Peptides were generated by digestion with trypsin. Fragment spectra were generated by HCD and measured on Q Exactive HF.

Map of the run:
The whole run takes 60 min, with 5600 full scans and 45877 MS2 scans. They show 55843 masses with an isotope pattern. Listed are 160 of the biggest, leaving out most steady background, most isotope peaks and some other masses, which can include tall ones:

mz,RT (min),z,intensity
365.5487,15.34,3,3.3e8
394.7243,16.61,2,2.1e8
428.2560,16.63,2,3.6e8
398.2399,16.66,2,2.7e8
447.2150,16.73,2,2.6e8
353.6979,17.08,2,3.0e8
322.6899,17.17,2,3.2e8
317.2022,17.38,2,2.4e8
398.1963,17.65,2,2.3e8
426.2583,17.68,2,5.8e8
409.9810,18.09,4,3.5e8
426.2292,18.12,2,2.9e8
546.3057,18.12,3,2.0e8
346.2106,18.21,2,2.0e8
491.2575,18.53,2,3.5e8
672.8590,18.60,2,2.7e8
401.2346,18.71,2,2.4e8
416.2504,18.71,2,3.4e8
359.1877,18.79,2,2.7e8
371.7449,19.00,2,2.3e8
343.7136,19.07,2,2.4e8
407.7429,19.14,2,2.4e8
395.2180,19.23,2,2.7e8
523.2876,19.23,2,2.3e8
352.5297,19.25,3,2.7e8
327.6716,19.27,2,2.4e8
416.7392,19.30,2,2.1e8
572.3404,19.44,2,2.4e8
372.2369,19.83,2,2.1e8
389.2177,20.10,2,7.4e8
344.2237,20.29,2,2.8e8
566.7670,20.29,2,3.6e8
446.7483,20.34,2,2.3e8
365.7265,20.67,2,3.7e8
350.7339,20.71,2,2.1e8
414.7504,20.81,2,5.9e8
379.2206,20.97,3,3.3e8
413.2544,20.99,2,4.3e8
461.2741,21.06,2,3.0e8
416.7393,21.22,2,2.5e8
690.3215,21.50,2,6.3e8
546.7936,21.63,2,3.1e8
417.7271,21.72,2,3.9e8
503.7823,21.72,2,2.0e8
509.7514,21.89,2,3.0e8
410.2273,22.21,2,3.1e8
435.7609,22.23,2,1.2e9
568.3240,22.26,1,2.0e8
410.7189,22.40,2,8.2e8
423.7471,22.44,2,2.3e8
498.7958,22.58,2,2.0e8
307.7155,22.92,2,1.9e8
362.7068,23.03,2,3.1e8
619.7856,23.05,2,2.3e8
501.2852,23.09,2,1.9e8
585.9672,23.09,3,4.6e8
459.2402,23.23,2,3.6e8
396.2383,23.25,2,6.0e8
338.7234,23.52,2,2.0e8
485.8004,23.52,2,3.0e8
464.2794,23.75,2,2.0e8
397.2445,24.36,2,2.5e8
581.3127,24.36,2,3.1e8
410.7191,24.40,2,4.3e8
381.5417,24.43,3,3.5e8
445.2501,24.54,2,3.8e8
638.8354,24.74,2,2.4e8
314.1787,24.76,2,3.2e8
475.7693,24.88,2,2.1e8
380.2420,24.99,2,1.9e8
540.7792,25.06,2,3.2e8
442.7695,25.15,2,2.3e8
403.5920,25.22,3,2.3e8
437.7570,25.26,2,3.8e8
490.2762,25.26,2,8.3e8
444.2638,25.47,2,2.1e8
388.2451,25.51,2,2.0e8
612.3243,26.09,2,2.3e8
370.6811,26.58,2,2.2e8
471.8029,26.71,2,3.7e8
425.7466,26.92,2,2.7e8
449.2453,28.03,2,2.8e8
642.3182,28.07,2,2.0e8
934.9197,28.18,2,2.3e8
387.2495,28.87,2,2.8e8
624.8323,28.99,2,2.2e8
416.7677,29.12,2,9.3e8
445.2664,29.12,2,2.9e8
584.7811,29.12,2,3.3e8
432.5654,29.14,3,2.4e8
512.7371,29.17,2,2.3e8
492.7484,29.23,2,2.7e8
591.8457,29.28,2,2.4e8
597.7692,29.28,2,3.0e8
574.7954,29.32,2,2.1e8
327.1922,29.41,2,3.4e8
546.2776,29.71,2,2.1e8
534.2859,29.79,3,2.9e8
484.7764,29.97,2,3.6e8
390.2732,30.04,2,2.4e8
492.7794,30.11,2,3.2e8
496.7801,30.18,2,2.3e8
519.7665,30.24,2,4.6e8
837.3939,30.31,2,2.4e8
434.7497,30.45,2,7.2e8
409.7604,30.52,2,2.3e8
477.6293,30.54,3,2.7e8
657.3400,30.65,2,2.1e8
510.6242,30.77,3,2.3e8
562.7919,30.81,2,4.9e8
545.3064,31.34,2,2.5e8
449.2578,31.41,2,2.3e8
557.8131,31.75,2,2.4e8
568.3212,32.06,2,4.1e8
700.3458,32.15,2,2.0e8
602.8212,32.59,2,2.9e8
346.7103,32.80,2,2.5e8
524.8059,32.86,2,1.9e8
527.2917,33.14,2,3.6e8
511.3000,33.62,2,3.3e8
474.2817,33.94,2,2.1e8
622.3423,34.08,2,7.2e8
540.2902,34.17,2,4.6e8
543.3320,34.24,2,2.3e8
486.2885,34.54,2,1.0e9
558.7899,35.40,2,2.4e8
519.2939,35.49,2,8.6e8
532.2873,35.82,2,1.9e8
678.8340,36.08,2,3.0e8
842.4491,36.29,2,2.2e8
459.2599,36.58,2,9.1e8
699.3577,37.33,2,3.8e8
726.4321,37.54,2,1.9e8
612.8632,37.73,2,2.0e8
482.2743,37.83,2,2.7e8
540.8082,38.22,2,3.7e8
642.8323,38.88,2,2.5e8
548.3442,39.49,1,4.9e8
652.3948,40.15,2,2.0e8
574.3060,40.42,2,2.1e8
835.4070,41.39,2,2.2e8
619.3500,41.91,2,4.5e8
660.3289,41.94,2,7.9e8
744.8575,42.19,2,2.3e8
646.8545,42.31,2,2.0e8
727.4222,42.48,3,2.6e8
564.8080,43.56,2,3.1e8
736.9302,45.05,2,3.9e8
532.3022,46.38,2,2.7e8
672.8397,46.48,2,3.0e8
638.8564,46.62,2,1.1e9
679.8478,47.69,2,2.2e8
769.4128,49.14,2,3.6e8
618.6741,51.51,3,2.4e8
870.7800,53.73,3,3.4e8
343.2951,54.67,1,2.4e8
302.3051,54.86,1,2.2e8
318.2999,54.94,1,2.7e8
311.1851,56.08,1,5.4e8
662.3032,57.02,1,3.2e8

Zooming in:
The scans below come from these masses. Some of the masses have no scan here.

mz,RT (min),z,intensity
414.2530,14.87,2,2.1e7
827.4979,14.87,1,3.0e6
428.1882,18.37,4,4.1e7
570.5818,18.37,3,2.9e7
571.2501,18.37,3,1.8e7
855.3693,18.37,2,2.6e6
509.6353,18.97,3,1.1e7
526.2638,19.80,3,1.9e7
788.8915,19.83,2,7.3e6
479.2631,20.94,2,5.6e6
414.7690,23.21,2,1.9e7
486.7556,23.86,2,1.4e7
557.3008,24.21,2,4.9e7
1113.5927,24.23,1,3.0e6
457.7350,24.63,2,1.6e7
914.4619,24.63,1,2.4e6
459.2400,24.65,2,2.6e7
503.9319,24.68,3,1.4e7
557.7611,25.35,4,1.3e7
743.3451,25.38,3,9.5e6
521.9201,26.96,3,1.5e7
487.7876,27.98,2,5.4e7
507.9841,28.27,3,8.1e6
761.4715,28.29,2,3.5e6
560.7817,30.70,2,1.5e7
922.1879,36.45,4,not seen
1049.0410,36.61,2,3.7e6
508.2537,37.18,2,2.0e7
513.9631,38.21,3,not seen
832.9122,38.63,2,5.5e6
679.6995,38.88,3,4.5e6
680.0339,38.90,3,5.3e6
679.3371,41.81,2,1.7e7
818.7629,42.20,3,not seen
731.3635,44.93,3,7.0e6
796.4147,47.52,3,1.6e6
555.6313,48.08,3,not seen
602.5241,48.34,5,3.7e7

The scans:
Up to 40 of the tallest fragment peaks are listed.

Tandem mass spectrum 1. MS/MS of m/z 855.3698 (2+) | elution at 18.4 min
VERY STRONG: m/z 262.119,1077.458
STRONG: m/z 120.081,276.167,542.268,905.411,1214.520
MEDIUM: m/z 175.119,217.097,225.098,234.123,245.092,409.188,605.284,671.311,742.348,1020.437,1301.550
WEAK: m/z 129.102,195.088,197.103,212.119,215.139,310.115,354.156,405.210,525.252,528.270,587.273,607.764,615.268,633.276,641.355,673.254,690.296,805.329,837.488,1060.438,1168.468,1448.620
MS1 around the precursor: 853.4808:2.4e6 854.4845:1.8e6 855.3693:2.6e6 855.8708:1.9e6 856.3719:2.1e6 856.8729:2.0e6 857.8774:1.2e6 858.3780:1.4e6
Peptide matches:
* FNFSHGDYAEHETR | 0.99
Assignments: [(175.119, "y1"), (276.167, "y2"), (405.210, "y3"), (542.268, "y4"), (671.311, "y5"), (742.348, "y6"), (905.411, "y7"), (1020.437, "y8"), (1077.458, "y9"), (1214.520, "y10"), (607.764, "y10(2+)"), (1301.550, "y11"), (1448.620, "y12"), (262.119, "b2"), (409.188, "b3"), (633.276, "b5"), (690.296, "b6"), (805.329, "b7"), (1168.468, "b10"), (1060.438, "y9-NH3"), (245.092, "b2-NH3"), (615.268, "b5-H2O"), (234.123, "a2"), (605.284, "a5"), (195.088, "int(HG)"), (197.103, "int(SH-CO)"), (225.098, "int(SH)"), (310.115, "int(HGD)"), (120.081, "imm F")]

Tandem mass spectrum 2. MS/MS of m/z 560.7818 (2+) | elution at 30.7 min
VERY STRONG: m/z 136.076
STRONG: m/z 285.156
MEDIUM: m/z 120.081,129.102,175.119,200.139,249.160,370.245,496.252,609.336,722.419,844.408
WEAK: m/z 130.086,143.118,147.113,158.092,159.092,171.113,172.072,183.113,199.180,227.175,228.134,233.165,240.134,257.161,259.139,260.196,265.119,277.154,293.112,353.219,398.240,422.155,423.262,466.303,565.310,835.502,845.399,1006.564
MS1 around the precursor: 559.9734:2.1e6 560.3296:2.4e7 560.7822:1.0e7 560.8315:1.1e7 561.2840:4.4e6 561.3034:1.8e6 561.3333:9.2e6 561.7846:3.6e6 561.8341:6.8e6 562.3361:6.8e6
Peptide matches:
* YLYEEYLK | 0.99
Assignments: [(147.113, "y1"), (260.196, "y2"), (423.262, "y3"), (844.408, "y6"), (277.154, "b2"), (129.102, "y1-H2O"), (130.086, "y1-NH3"), (259.139, "b2-H2O"), (249.160, "a2"), (422.155, "int(YEE)"), (136.076, "imm Y")]
Probably co-isolated: LGNIIIGYTR/2 at m/z 560.33, with b2 171.113, y1 175.119, b3 285.156, b4 398.240, y4 496.252, y5 609.336, y6 722.419, y7 835.502, y9 1006.564

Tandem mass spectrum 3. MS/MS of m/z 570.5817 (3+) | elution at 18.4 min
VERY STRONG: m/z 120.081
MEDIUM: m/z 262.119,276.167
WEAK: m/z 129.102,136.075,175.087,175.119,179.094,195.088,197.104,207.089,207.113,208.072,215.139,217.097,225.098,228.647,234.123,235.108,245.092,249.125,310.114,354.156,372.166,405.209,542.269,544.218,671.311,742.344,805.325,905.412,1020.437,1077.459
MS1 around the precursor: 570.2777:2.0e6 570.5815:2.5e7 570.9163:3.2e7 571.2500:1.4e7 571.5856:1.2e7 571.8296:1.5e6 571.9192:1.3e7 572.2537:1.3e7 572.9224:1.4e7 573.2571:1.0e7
Same neutral mass as scan 1, at another charge and at about the same time. Shared peaks include scan 1's y2, y3, y4, y5, y6, y7, y8 and y9.
Peptide matches:
* FNFSHGDYAEHETR | 0.99
Assignments: [(175.119, "y1"), (276.167, "y2"), (405.209, "y3"), (542.269, "y4"), (671.311, "y5"), (742.344, "y6"), (905.412, "y7"), (1020.437, "y8"), (1077.459, "y9"), (262.119, "b2"), (805.325, "b7"), (245.092, "b2-NH3"), (234.123, "a2"), (195.088, "int(HG)"), (197.104, "int(SH-CO)"), (207.089, "int(SH-H2O)"), (207.113, "int(FS-CO)"), (217.097, "int(FS-H2O)"), (225.098, "int(SH)"), (235.108, "int(FS)"), (310.114, "int(HGD)"), (354.156, "int(FSH-H2O)"), (372.166, "int(FSH)"), (120.081, "imm F"), (136.075, "imm Y")]

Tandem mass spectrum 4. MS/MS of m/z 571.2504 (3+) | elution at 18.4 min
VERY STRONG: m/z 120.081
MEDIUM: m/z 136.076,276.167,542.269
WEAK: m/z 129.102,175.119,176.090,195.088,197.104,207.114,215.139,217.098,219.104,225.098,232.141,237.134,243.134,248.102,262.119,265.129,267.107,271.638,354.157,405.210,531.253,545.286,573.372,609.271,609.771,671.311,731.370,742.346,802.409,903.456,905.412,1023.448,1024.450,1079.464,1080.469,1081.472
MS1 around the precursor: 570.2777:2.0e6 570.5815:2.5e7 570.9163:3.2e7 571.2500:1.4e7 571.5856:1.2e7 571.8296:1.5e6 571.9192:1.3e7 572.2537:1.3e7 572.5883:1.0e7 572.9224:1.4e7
Peptide matches:
* FNFSHGDYAEHETR at M+2 | 0.99
Assignments: [(175.119, "y1"), (276.167, "y2"), (405.210, "y3"), (542.269, "y4"), (271.638, "y4(2+)"), (671.311, "y5"), (742.346, "y6"), (905.412, "y7"), (262.119, "b2"), (195.088, "int(HG)"), (197.104, "int(SH-CO)"), (225.098, "int(SH)"), (267.107, "int(EH)"), (120.081, "imm F"), (136.076, "imm Y")]

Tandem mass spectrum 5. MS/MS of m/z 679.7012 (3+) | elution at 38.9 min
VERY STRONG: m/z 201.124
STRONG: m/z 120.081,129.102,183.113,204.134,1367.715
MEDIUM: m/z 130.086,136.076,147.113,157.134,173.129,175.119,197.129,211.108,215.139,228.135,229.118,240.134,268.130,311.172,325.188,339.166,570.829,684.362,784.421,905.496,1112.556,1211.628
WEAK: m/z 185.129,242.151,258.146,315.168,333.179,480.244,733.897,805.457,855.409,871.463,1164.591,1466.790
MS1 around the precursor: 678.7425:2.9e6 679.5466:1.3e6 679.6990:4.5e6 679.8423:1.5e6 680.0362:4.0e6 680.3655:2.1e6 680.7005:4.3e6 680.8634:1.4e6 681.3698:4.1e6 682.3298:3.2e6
Peptide matches:
* EVGALTVGVVTRPFMFEGK | 0.99
Assignments: [(147.113, "y1"), (204.134, "y2"), (333.179, "y3"), (480.244, "y4"), (855.409, "y7"), (1112.556, "y9"), (1211.628, "y10"), (1367.715, "y12"), (684.362, "y12(2+)"), (1466.790, "y13"), (733.897, "y13(2+)"), (784.421, "y14(2+)"), (229.118, "b2"), (129.102, "y1-H2O"), (130.086, "y1-NH3"), (315.168, "y3-H2O"), (211.108, "b2-H2O"), (268.130, "b3-H2O"), (339.166, "b4-H2O"), (201.124, "a2"), (258.146, "a3"), (157.134, "int(AL-CO)"), (185.129, "int(AL)"), (197.129, "int(LT-H2O)"), (215.139, "int(LT)"), (228.135, "int(VGA)"), (242.151, "int(GAL)"), (120.081, "imm F")]

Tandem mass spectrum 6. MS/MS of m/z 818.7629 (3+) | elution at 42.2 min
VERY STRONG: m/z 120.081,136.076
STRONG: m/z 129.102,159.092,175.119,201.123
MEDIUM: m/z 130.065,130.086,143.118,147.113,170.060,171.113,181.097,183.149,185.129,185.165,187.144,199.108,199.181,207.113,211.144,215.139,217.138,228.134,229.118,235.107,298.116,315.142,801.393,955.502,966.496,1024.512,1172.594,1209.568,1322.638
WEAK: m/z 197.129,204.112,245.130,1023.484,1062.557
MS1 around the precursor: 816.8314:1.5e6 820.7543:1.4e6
Peptide matches:
* YAPTLNAAYQLYLNDRELLGR | 0.40
* something else | 0.60
Assignments: [(175.119, "y1"), (235.107, "b2"), (955.502, "y8-NH3"), (207.113, "a2"), (136.076, "imm Y")]

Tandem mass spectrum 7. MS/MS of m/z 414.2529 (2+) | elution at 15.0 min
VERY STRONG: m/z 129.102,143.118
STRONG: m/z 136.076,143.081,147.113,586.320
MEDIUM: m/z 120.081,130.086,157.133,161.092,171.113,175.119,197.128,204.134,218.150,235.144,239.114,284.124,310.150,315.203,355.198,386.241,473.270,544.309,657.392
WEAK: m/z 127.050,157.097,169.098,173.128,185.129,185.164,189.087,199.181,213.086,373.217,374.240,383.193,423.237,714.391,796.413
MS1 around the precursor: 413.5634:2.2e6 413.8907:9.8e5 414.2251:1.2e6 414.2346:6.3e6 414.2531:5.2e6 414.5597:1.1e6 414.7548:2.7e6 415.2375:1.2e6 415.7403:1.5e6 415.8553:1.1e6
Peptide matches:
* AVIASPAAK | 0.99
Assignments: [(147.113, "y1"), (218.150, "y2"), (386.241, "y4"), (473.270, "y5"), (544.309, "y6"), (657.392, "y7"), (171.113, "b2"), (129.102, "y1-H2O"), (130.086, "y1-NH3"), (143.118, "a2")]

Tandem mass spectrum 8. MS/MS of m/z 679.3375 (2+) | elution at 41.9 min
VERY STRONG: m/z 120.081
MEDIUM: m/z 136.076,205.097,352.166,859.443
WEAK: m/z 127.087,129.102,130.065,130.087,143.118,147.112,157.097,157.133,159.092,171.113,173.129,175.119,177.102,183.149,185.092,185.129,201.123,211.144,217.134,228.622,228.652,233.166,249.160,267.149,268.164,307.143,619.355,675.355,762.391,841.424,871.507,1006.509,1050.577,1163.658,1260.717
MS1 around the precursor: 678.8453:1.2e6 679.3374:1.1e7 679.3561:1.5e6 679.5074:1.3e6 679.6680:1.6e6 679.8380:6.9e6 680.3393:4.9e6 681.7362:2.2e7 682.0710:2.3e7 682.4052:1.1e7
Peptide matches:
* FGFFPSVSAGWR | 0.95
Assignments: [(175.119, "y1"), (675.355, "y6"), (762.391, "y7"), (859.443, "y8"), (1006.509, "y9"), (205.097, "b2"), (352.166, "b3"), (841.424, "y8-H2O"), (177.102, "a2"), (157.097, "int(PS-CO)"), (185.092, "int(PS)"), (120.081, "imm F"), (159.092, "imm W")]

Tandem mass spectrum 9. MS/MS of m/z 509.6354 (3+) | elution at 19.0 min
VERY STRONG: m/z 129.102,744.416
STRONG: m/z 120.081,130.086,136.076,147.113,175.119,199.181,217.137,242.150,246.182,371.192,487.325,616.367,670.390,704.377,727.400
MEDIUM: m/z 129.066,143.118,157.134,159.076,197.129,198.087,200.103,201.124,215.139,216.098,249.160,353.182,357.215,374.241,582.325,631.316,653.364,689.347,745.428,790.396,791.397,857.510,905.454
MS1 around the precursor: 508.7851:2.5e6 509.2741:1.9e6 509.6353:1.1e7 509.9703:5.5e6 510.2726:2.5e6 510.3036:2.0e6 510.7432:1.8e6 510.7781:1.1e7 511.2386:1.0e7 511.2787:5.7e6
Peptide matches:
* KKVDAQLQELQVK | 0.99
Assignments: [(147.113, "y1"), (246.182, "y2"), (374.241, "y3"), (487.325, "y4"), (616.367, "y5"), (857.510, "y7"), (129.102, "b2(2+)"), (670.390, "b6"), (130.086, "y1-NH3"), (357.215, "y3-NH3"), (727.400, "y6-NH3"), (653.364, "b6-NH3"), (200.103, "int(AQ)"), (242.150, "int(QL)"), (353.182, "int(LQE-H2O)"), (371.192, "int(LQE)")]

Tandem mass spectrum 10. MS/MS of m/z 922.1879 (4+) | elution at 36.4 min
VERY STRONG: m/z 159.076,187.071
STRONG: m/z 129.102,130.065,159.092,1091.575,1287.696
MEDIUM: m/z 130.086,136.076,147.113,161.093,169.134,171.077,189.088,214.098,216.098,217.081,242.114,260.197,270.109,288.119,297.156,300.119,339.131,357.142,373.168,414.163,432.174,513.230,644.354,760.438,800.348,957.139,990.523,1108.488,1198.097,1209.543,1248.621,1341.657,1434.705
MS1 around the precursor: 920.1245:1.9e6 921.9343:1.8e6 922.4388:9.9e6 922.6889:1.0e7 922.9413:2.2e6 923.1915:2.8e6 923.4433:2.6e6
Peptide matches:
* DATSENTVWWTSEEYKNDNKPVTTETWNVLK | 0.90
Assignments: [(147.113, "y1"), (260.197, "y2"), (760.438, "y6"), (990.523, "y8"), (1091.575, "y9"), (1287.696, "y11"), (644.354, "y11(2+)"), (1198.097, "y20(2+)"), (1248.621, "y21(2+)"), (1341.657, "y22(2+)"), (1434.705, "y23(2+)"), (187.071, "b2"), (288.119, "b3"), (800.348, "b20(3+)"), (129.102, "y1-H2O"), (130.086, "y1-NH3"), (270.109, "b3-H2O"), (357.142, "b4-H2O"), (159.076, "a2"), (161.093, "int(TS-CO)"), (171.077, "int(TS-H2O)"), (189.088, "int(TS)"), (216.098, "int(NT)"), (217.081, "int(SE)"), (373.168, "int(WW)"), (432.174, "int(TSEN)"), (136.076, "imm Y"), (159.092, "imm W")]

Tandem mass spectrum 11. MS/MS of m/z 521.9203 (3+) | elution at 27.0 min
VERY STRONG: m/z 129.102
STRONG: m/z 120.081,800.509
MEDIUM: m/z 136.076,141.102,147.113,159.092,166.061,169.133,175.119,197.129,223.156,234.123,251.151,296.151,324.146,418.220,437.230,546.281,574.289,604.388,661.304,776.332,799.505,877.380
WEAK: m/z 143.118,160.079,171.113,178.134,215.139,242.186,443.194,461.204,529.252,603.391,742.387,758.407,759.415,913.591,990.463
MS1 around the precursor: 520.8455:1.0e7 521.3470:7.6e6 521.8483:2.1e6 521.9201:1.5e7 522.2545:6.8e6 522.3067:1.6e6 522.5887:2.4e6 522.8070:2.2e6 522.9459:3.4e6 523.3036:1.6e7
Peptide matches:
* LHWHITDDQGWR | 0.50
* LHWHLTDDQGWR | 0.50
Leucine and isoleucine cannot be told apart here.
Assignments for the leading candidate: [(175.119, "y1"), (418.220, "y3"), (546.281, "y4"), (661.304, "y5"), (776.332, "y6"), (877.380, "y7"), (990.463, "y8"), (251.151, "b2"), (437.230, "b3"), (574.289, "b4"), (529.252, "y4-NH3"), (223.156, "a2"), (461.204, "int(HWH)"), (159.092, "imm W")]

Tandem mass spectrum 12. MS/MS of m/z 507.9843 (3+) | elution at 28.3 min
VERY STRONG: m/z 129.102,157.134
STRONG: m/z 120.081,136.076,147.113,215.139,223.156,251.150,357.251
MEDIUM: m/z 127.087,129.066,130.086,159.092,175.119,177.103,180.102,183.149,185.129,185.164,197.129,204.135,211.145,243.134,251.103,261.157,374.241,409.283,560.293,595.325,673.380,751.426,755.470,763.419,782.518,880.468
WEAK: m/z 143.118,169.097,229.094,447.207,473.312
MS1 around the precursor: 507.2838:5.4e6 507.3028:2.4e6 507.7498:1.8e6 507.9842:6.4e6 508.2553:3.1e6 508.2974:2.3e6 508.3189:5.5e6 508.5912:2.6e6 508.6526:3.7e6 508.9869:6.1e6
Peptide matches:
* ALEQGLKPIVVINK | 0.90
Assignments: [(147.113, "y1"), (261.157, "y2"), (374.241, "y3"), (473.312, "y4"), (782.518, "y7"), (185.129, "b2"), (129.102, "y1-H2O"), (130.086, "y1-NH3"), (157.134, "a2"), (409.283, "int(PIVV)")]

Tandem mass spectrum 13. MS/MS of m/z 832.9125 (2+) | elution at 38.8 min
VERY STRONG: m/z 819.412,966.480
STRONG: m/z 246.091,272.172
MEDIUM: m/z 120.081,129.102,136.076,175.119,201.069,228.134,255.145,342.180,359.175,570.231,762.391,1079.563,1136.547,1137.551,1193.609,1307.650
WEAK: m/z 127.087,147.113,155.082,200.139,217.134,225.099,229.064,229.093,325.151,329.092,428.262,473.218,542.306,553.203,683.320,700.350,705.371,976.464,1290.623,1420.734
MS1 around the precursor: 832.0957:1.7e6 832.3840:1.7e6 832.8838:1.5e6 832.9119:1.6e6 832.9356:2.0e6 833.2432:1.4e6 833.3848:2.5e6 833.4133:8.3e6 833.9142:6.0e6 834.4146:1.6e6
Peptide matches:
* VGAGPFPTELFDETGK | 0.60
* something else | 0.40
Assignments: [(147.113, "y1"), (1136.547, "y10"), (228.134, "b3"), (129.102, "a2"), (200.139, "a3"), (120.081, "imm F")]
Probably co-isolated: MNLNNLFGGYNGVPR/2 at m/z 833.41, with y1 175.119, b2 246.091, y2 272.172, b3 359.175, y4 428.262, b4 473.218, y5 542.306, b6 700.350, y6 705.371, y7 762.391, y8 819.412, y9 966.480, y10 1079.563, y11 1193.609, y12 1307.650, y13 1420.734

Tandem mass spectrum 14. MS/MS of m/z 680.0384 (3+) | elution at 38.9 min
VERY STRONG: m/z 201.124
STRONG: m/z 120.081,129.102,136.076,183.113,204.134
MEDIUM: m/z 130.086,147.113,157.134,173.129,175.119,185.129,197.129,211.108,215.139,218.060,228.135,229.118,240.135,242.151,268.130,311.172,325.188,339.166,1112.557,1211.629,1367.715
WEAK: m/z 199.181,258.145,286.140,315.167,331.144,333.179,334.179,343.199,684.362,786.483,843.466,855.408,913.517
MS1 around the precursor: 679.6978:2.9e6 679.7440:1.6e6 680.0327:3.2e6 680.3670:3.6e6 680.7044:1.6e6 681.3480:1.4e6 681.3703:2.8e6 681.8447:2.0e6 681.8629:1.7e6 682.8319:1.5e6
Peptide matches:
* EVGALTVGVVTRPFMFEGK at M+1 | 0.90
Assignments: [(147.113, "y1"), (204.134, "y2"), (333.179, "y3"), (855.408, "y7"), (1112.557, "y9"), (1211.629, "y10"), (1367.715, "y12"), (684.362, "y12(2+)"), (229.118, "b2"), (286.140, "b3"), (129.102, "y1-H2O"), (130.086, "y1-NH3"), (315.167, "y3-H2O"), (211.108, "b2-H2O"), (268.130, "b3-H2O"), (339.166, "b4-H2O"), (201.124, "a2"), (258.145, "a3"), (157.134, "int(AL-CO)"), (185.129, "int(AL)"), (197.129, "int(LT-H2O)"), (215.139, "int(LT)"), (228.135, "int(VGA)"), (242.151, "int(GAL)"), (343.199, "int(GALT)"), (120.081, "imm F")]

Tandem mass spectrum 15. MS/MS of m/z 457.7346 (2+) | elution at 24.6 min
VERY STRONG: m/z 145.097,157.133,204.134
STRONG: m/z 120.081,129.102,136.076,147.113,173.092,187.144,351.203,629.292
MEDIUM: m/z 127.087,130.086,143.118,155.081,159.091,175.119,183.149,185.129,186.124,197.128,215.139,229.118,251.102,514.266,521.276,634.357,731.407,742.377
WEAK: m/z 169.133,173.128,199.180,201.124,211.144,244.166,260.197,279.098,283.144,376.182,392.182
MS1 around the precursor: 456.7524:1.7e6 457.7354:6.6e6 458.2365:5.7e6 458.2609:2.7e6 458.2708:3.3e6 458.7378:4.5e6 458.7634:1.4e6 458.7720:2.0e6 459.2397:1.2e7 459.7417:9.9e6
Peptide matches:
* ATIDYFGK | 0.99
Assignments: [(147.113, "y1"), (204.134, "y2"), (351.203, "y3"), (514.266, "y4"), (629.292, "y5"), (742.377, "y6"), (173.092, "b2"), (129.102, "y1-H2O"), (130.086, "y1-NH3"), (186.124, "y2-H2O"), (155.081, "b2-H2O"), (145.097, "a2"), (187.144, "int(TI-CO)"), (197.128, "int(TI-H2O)"), (201.124, "int(ID-CO)"), (215.139, "int(TI)"), (229.118, "int(ID)"), (251.102, "int(DY-CO)"), (279.098, "int(DY)"), (392.182, "int(IDY)"), (120.081, "imm F"), (136.076, "imm Y")]

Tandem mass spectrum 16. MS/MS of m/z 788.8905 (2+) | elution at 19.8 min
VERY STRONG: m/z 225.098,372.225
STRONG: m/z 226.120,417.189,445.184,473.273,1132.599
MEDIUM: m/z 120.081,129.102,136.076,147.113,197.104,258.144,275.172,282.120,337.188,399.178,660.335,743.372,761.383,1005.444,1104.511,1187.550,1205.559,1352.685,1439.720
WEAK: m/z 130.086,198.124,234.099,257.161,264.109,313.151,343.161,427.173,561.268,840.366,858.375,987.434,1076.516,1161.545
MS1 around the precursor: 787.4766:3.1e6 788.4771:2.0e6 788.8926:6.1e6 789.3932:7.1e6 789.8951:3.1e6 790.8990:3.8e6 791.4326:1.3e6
Peptide matches:
* HSGYPGGTTFVTPQK | 0.99
Assignments: [(147.113, "y1"), (275.172, "y2"), (372.225, "y3"), (473.273, "y4"), (1132.599, "y11"), (1352.685, "y13"), (1439.720, "y14"), (225.098, "b2"), (282.120, "b3"), (445.184, "b4"), (858.375, "b9"), (1005.444, "b10"), (1104.511, "b11"), (1205.559, "b12"), (129.102, "y1-H2O"), (130.086, "y1-NH3"), (257.161, "y2-H2O"), (258.144, "y2-NH3"), (264.109, "b3-H2O"), (427.173, "b4-H2O"), (840.366, "b9-H2O"), (987.434, "b10-H2O"), (1187.550, "b12-H2O"), (197.104, "a2"), (417.189, "a4"), (1076.516, "a11"), (198.124, "int(PQ-CO)"), (226.120, "int(PQ)"), (313.151, "int(PGGT)"), (561.268, "int(PGGTTF)"), (120.081, "imm F"), (136.076, "imm Y")]

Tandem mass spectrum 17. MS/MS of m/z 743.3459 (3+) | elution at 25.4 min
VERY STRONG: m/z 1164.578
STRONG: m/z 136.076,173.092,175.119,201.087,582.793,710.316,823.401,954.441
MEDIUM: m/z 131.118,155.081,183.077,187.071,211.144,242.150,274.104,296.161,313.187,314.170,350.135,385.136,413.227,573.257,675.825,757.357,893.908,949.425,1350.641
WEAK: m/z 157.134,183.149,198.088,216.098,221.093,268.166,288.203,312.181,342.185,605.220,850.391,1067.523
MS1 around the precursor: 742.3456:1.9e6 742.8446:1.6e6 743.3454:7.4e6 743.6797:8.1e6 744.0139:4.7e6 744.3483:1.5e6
Peptide matches:
* EALQSGEYGEPLMLHC[Carbamidomethyl]THR | 0.99
Assignments: [(175.119, "y1"), (312.181, "y2"), (413.227, "y3"), (573.257, "y4"), (710.316, "y5"), (823.401, "y6"), (954.441, "y7"), (1067.523, "y8"), (1164.578, "y9"), (582.793, "y9(2+)"), (1350.641, "y11"), (675.825, "y11(2+)"), (757.357, "y12(2+)"), (850.391, "y14(2+)"), (893.908, "y15(2+)"), (201.087, "b2"), (314.170, "b3"), (949.425, "y16-NH3(2+)"), (183.077, "b2-H2O"), (296.161, "b3-H2O"), (173.092, "a2"), (183.149, "int(PL-CO)"), (187.071, "int(GE)"), (198.088, "int(QS-H2O)"), (211.144, "int(PL)"), (216.098, "int(QS)"), (221.093, "int(YG)"), (242.150, "int(LQ)"), (274.104, "int(SGE)"), (313.187, "int(ALQ)"), (342.185, "int(PLM)"), (350.135, "int(GEY)"), (136.076, "imm Y")]

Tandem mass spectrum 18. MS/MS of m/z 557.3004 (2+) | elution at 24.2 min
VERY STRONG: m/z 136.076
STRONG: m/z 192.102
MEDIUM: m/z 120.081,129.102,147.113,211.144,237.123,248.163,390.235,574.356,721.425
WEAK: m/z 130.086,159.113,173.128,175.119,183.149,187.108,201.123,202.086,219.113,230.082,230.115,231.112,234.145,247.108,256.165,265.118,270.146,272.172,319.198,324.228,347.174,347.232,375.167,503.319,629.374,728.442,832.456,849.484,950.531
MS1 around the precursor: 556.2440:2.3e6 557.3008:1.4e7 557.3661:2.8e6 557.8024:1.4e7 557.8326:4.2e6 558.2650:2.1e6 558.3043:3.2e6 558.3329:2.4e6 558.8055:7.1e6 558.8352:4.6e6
Peptide matches:
* YTQFAIAATK | 0.99
Assignments: [(147.113, "y1"), (248.163, "y2"), (319.198, "y3"), (390.235, "y4"), (503.319, "y5"), (574.356, "y6"), (721.425, "y7"), (849.484, "y8"), (950.531, "y9"), (265.118, "b2"), (129.102, "y1-H2O"), (130.086, "y1-NH3"), (832.456, "y8-NH3"), (247.108, "b2-H2O"), (375.167, "b3-H2O"), (237.123, "a2"), (219.113, "int(FA)"), (230.115, "int(TQ)"), (256.165, "int(AIA)"), (347.174, "int(QFA)"), (120.081, "imm F"), (136.076, "imm Y")]

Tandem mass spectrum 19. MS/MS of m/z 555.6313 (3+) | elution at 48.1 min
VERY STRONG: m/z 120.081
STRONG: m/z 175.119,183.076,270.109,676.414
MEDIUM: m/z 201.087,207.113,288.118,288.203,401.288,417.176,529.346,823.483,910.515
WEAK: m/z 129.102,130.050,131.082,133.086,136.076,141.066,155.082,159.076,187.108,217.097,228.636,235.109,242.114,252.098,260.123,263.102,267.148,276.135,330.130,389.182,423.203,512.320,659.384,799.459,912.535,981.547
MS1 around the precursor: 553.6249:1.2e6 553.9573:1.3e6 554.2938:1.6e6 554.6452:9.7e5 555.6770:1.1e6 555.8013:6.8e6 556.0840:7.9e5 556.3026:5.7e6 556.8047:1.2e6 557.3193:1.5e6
Peptide matches:
* FDVDYLINHFLIR | 0.99
Assignments: [(175.119, "y1"), (288.203, "y2"), (401.288, "y3"), (799.459, "y6"), (912.535, "y7"), (263.102, "b2"), (235.109, "a2"), (330.130, "int(DVD)"), (120.081, "imm F"), (136.076, "imm Y")]

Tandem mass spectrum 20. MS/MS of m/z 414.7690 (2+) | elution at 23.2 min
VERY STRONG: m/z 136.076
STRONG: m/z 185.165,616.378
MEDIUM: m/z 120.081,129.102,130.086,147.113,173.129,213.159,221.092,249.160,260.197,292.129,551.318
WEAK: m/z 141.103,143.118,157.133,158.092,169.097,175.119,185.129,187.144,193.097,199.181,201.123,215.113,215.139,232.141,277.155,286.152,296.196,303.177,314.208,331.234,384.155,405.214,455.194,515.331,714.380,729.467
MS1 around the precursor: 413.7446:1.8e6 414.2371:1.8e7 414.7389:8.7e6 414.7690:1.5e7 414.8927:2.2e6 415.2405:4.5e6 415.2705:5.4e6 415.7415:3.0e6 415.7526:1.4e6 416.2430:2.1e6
Peptide matches:
* VITVLAGR | 0.95
Assignments: [(175.119, "y1"), (232.141, "y2"), (303.177, "y3"), (515.331, "y5"), (616.378, "y6"), (729.467, "y7"), (213.159, "b2"), (314.208, "b3"), (158.092, "y1-NH3"), (215.113, "y2-NH3"), (286.152, "y3-NH3"), (296.196, "b3-H2O"), (185.165, "a2")]

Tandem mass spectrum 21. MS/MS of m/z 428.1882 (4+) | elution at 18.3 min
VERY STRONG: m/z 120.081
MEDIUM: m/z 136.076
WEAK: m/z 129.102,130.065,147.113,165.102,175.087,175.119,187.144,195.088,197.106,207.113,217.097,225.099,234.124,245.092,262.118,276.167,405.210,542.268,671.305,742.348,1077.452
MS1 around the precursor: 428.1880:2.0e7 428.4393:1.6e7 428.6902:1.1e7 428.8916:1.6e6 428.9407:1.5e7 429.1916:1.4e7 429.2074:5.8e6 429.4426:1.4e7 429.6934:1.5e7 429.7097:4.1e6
Same neutral mass as scan 3, in a different charge state and at about the same time. Shared peaks include that scan's b2, y1, y2, y3, y4, y5, y6 and y9.
Peptide matches:
* FNFSHGDYAEHETR | 0.99
Assignments: [(175.119, "y1"), (276.167, "y2"), (405.210, "y3"), (542.268, "y4"), (671.305, "y5"), (742.348, "y6"), (1077.452, "y9"), (262.118, "b2"), (245.092, "b2-NH3"), (234.124, "a2"), (195.088, "int(HG)"), (225.099, "int(SH)"), (120.081, "imm F"), (136.076, "imm Y")]

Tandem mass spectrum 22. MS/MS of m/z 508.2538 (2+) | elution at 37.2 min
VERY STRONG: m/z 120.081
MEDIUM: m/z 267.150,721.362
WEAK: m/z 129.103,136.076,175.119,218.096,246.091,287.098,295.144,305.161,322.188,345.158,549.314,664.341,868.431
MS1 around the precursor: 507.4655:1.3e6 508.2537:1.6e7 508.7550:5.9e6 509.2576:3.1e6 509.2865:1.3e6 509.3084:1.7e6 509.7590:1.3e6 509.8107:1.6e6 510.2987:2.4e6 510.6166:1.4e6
Peptide matches:
* FFGDNLFR | 0.99
Assignments: [(175.119, "y1"), (322.188, "y2"), (549.314, "y4"), (664.341, "y5"), (721.362, "y6"), (868.431, "y7"), (295.144, "b2"), (305.161, "y2-NH3"), (267.150, "a2"), (287.098, "int(GDN)"), (120.081, "imm F")]

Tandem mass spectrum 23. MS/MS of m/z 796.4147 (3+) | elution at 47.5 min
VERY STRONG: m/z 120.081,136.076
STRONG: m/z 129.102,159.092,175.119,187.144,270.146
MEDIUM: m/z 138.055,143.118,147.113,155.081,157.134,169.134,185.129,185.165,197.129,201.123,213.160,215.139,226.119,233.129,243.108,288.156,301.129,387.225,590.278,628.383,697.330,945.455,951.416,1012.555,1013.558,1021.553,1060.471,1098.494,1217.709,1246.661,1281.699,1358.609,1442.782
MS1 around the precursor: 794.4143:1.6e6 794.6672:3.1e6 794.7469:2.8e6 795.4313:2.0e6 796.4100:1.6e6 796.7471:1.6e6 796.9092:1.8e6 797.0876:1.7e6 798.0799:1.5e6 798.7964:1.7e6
Peptide matches:
* TISETYHIPVPQDWFATLLR | 0.90
Assignments: [(175.119, "y1"), (1021.553, "y8"), (1246.661, "y10"), (1442.782, "y12"), (215.139, "b2"), (197.129, "b2-H2O"), (187.144, "a2"), (201.123, "int(IS)"), (226.119, "int(PQ)"), (301.129, "int(YH)"), (120.081, "imm F"), (136.076, "imm Y"), (159.092, "imm W")]

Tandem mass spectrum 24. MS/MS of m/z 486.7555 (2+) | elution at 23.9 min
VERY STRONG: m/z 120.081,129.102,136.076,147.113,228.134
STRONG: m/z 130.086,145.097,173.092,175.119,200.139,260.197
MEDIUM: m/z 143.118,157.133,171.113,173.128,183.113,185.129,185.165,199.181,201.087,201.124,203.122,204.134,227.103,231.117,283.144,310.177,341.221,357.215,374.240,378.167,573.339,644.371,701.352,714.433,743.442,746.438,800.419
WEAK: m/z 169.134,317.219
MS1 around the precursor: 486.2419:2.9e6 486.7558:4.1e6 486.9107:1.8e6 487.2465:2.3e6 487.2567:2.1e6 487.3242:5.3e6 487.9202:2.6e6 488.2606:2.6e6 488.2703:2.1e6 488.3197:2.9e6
Peptide matches:
* TAVYDIYK | 0.98
Assignments: [(147.113, "y1"), (310.177, "y2"), (701.352, "y5"), (800.419, "y6"), (173.092, "b2"), (129.102, "y1-H2O"), (130.086, "y1-NH3"), (145.097, "a2"), (378.167, "int(VYD)"), (136.076, "imm Y")]

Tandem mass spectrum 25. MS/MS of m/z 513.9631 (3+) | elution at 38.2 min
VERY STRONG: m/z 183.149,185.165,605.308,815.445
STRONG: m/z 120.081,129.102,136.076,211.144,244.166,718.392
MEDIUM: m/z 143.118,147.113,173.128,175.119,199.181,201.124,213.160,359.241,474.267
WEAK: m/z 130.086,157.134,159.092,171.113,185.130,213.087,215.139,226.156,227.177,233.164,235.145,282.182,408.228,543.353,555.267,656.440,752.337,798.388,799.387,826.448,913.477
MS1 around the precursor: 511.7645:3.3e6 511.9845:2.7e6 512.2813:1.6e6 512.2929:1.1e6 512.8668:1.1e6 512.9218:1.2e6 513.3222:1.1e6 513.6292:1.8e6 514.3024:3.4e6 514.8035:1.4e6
Peptide matches:
* VHGGGFAGSILSVIPK at M+1 | 0.90
Assignments: [(147.113, "y1"), (244.166, "y2"), (543.353, "y5"), (656.440, "y6"), (555.267, "b6"), (129.102, "y1-H2O"), (130.086, "y1-NH3"), (226.156, "y2-H2O"), (120.081, "imm F")]

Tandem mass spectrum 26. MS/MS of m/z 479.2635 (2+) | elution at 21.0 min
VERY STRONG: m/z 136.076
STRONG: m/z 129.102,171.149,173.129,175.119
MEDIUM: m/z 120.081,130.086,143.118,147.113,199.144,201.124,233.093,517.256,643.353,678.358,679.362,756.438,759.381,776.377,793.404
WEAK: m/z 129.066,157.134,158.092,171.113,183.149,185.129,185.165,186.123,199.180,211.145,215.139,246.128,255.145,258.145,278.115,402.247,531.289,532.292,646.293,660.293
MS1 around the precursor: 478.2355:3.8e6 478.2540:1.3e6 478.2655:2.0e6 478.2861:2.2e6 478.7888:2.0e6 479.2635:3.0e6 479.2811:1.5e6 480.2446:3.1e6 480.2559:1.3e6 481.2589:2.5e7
Peptide matches:
* VVLEPMNR | 0.85
* something else | 0.15
Assignments: [(175.119, "y1"), (517.256, "y4"), (646.293, "y5"), (759.381, "y6"), (199.144, "b2"), (158.092, "y1-NH3"), (171.149, "a2")]

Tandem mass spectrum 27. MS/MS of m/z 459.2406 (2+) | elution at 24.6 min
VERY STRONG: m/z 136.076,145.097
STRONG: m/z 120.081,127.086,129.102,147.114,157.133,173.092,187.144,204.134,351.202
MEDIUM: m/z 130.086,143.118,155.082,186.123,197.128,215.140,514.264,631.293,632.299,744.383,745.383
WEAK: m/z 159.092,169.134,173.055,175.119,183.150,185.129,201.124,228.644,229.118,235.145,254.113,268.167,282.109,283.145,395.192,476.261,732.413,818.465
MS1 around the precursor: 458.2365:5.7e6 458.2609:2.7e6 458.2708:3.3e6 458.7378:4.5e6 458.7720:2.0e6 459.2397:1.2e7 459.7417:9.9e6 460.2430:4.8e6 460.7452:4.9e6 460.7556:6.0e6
Peptide matches:
* ATIDYFGK at M+3 | 0.99
Assignments: [(147.114, "y1"), (204.134, "y2"), (351.202, "y3"), (514.264, "y4"), (173.092, "b2"), (129.102, "y1-H2O"), (130.086, "y1-NH3"), (186.123, "y2-H2O"), (155.082, "b2-H2O"), (268.167, "b3-H2O"), (145.097, "a2"), (187.144, "int(TI-CO)"), (197.128, "int(TI-H2O)"), (201.124, "int(ID-CO)"), (215.140, "int(TI)"), (229.118, "int(ID)"), (120.081, "imm F"), (136.076, "imm Y")]

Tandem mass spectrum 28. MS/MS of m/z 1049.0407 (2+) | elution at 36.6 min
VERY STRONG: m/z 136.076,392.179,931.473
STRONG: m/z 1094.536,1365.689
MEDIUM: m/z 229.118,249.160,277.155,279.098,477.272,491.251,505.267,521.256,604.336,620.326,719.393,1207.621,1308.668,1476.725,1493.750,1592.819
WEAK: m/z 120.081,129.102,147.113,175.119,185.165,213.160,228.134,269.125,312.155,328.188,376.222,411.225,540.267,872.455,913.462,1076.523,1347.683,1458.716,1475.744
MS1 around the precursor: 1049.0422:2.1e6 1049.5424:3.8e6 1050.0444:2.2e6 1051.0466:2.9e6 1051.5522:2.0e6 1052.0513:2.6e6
Peptide matches:
* IDYLVQGTIYPDVVESGTK | 0.99
Assignments: [(147.113, "y1"), (521.256, "y5"), (620.326, "y6"), (719.393, "y7"), (931.473, "y9"), (1094.536, "y10"), (1207.621, "y11"), (1308.668, "y12"), (1365.689, "y13"), (1493.750, "y14"), (1592.819, "y15"), (229.118, "b2"), (392.179, "b3"), (505.267, "b4"), (604.336, "b5"), (129.102, "y1-H2O"), (913.462, "y9-H2O"), (1076.523, "y10-H2O"), (1347.683, "y13-H2O"), (1475.744, "y14-H2O"), (1476.725, "y14-NH3"), (872.455, "b8-H2O"), (477.272, "a4"), (185.165, "int(LV-CO)"), (213.160, "int(LV)"), (228.134, "int(VQ)"), (249.160, "int(YL-CO)"), (277.155, "int(YL)"), (279.098, "int(DY)"), (312.155, "int(PDV)"), (328.188, "int(VVE)"), (376.222, "int(YLV)"), (411.225, "int(PDVV)"), (491.251, "int(DYLV)"), (540.267, "int(PDVVE)"), (136.076, "imm Y")]

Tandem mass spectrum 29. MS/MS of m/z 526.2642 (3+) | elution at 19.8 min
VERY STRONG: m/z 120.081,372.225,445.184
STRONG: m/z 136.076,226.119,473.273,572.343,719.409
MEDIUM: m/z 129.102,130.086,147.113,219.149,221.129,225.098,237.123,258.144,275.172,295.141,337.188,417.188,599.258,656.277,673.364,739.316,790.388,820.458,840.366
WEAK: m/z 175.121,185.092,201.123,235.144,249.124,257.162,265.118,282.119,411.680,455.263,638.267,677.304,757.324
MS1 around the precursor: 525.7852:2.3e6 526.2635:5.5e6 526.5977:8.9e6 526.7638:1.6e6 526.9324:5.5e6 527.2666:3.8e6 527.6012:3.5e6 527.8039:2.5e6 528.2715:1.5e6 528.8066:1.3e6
The same neutral mass as scan 16, at another charge and at about the same time. The peaks in common include scan 16's b2, b3, b4, y1, y2, y3 and y4.
Peptide matches:
* HSGYPGGTTFVTPQK | 0.99
Assignments: [(147.113, "y1"), (275.172, "y2"), (372.225, "y3"), (473.273, "y4"), (572.343, "y5"), (719.409, "y6"), (820.458, "y7"), (225.098, "b2"), (282.119, "b3"), (445.184, "b4"), (599.258, "b6"), (656.277, "b7"), (757.324, "b8"), (129.102, "y1-H2O"), (130.086, "y1-NH3"), (257.162, "y2-H2O"), (258.144, "y2-NH3"), (455.263, "y4-H2O"), (638.267, "b7-H2O"), (739.316, "b8-H2O"), (840.366, "b9-H2O"), (417.188, "a4"), (201.123, "int(VT)"), (221.129, "int(TF-CO)"), (226.119, "int(PQ)"), (249.124, "int(TF)"), (120.081, "imm F"), (136.076, "imm Y")]

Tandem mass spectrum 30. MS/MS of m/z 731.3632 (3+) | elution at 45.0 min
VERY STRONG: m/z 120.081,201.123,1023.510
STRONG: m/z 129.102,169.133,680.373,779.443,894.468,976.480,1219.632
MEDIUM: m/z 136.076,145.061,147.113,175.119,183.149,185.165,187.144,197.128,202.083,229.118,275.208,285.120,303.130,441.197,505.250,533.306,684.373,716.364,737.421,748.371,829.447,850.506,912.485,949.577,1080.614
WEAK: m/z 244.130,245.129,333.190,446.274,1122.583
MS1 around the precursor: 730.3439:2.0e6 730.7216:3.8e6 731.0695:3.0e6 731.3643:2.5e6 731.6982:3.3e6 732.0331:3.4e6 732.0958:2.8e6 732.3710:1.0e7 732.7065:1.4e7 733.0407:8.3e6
Peptide matches:
* SGGTLDTMSNFMVIYDALKK at M+1 | 0.90
Assignments: [(147.113, "y1"), (275.208, "y2"), (737.421, "y6"), (850.506, "y7"), (949.577, "y8"), (1080.614, "y9"), (145.061, "b2"), (202.083, "b3"), (303.130, "b4"), (129.102, "y1-H2O"), (285.120, "b4-H2O"), (120.081, "imm F"), (136.076, "imm Y")]

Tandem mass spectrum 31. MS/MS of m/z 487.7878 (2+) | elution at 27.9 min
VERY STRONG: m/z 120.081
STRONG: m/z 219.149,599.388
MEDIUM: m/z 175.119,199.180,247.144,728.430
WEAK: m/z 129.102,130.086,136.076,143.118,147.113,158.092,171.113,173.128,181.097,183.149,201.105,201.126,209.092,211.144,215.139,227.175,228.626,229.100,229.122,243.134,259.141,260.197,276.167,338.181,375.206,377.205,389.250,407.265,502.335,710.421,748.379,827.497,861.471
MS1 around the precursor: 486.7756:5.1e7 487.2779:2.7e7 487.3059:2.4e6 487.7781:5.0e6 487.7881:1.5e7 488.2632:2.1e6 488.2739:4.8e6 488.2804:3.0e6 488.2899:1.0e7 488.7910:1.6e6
Peptide matches:
* FVEPLITR | 0.99
Assignments: [(175.119, "y1"), (276.167, "y2"), (389.250, "y3"), (502.335, "y4"), (599.388, "y5"), (728.430, "y6"), (827.497, "y7"), (247.144, "b2"), (158.092, "y1-NH3"), (259.141, "y2-NH3"), (710.421, "y6-H2O"), (219.149, "a2"), (183.149, "int(PL-CO)"), (199.180, "int(LI-CO)"), (211.144, "int(PL)"), (215.139, "int(IT)"), (227.175, "int(LI)"), (120.081, "imm F")]

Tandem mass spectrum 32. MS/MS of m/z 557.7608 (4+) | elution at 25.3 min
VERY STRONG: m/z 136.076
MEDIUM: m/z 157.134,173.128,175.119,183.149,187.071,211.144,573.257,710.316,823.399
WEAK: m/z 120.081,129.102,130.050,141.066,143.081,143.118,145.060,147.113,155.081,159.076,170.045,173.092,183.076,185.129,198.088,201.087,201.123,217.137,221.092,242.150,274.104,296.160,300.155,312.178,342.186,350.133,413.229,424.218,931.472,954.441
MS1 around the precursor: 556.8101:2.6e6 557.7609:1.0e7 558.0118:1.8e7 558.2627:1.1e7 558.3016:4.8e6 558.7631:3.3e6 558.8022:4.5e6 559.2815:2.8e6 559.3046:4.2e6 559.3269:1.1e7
Same neutral mass as scan 17, at another charge and at about the same time. The peaks in common include that scan's b2, y1, y2, y3, y4, y5, y6 and y7.
Peptide matches:
* EALQSGEYGEPLMLHC[Carbamidomethyl]THR | 0.90
Assignments: [(175.119, "y1"), (312.178, "y2"), (413.229, "y3"), (573.257, "y4"), (710.316, "y5"), (823.399, "y6"), (954.441, "y7"), (201.087, "b2"), (183.076, "b2-H2O"), (296.160, "b3-H2O"), (424.218, "b4-H2O"), (173.092, "a2"), (145.060, "int(SG)"), (157.134, "int(AL-CO)"), (159.076, "int(GE-CO)"), (183.149, "int(PL-CO)"), (185.129, "int(AL)"), (187.071, "int(GE)"), (211.144, "int(PL)"), (221.092, "int(YG)"), (242.150, "int(LQ)"), (274.104, "int(SGE)"), (342.186, "int(PLM)"), (350.133, "int(GEY)"), (136.076, "imm Y")]

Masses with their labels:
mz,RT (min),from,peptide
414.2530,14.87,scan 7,AVIASPAAK
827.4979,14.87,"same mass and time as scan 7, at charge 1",AVIASPAAK
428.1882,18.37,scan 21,FNFSHGDYAEHETR
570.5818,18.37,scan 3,FNFSHGDYAEHETR
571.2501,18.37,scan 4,FNFSHGDYAEHETR at M+2
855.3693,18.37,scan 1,FNFSHGDYAEHETR
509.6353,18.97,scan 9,KKVDAQLQELQVK
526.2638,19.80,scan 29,HSGYPGGTTFVTPQK
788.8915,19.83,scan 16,HSGYPGGTTFVTPQK
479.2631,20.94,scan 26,VVLEPMNR
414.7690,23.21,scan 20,VITVLAGR
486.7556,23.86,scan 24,TAVYDIYK
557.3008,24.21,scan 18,YTQFAIAATK
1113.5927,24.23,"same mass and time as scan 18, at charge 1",YTQFAIAATK
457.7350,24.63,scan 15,ATIDYFGK
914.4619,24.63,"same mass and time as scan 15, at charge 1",ATIDYFGK
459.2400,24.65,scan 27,ATIDYFGK at M+3
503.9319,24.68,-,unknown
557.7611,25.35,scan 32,EALQSGEYGEPLMLHC[Carbamidomethyl]THR
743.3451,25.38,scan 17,EALQSGEYGEPLMLHC[Carbamidomethyl]THR
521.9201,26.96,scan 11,LHWHITDDQGWR (I or L uncertain)
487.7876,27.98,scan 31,FVEPLITR
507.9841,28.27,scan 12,ALEQGLKPIVVINK
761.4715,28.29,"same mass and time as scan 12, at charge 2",ALEQGLKPIVVINK
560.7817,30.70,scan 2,YLYEEYLK
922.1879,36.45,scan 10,DATSENTVWWTSEEYKNDNKPVTTETWNVLK
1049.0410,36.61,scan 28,IDYLVQGTIYPDVVESGTK
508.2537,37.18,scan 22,FFGDNLFR
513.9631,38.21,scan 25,VHGGGFAGSILSVIPK at M+1
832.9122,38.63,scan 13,VGAGPFPTELFDETGK (uncertain)
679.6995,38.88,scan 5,EVGALTVGVVTRPFMFEGK
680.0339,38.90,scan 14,EVGALTVGVVTRPFMFEGK at M+1
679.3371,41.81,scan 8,FGFFPSVSAGWR
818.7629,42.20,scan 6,YAPTLNAAYQLYLNDRELLGR (only a guess)
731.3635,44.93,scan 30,SGGTLDTMSNFMVIYDALKK at M+1
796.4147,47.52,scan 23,TISETYHIPVPQDWFATLLR
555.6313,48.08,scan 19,FDVDYLINHFLIR
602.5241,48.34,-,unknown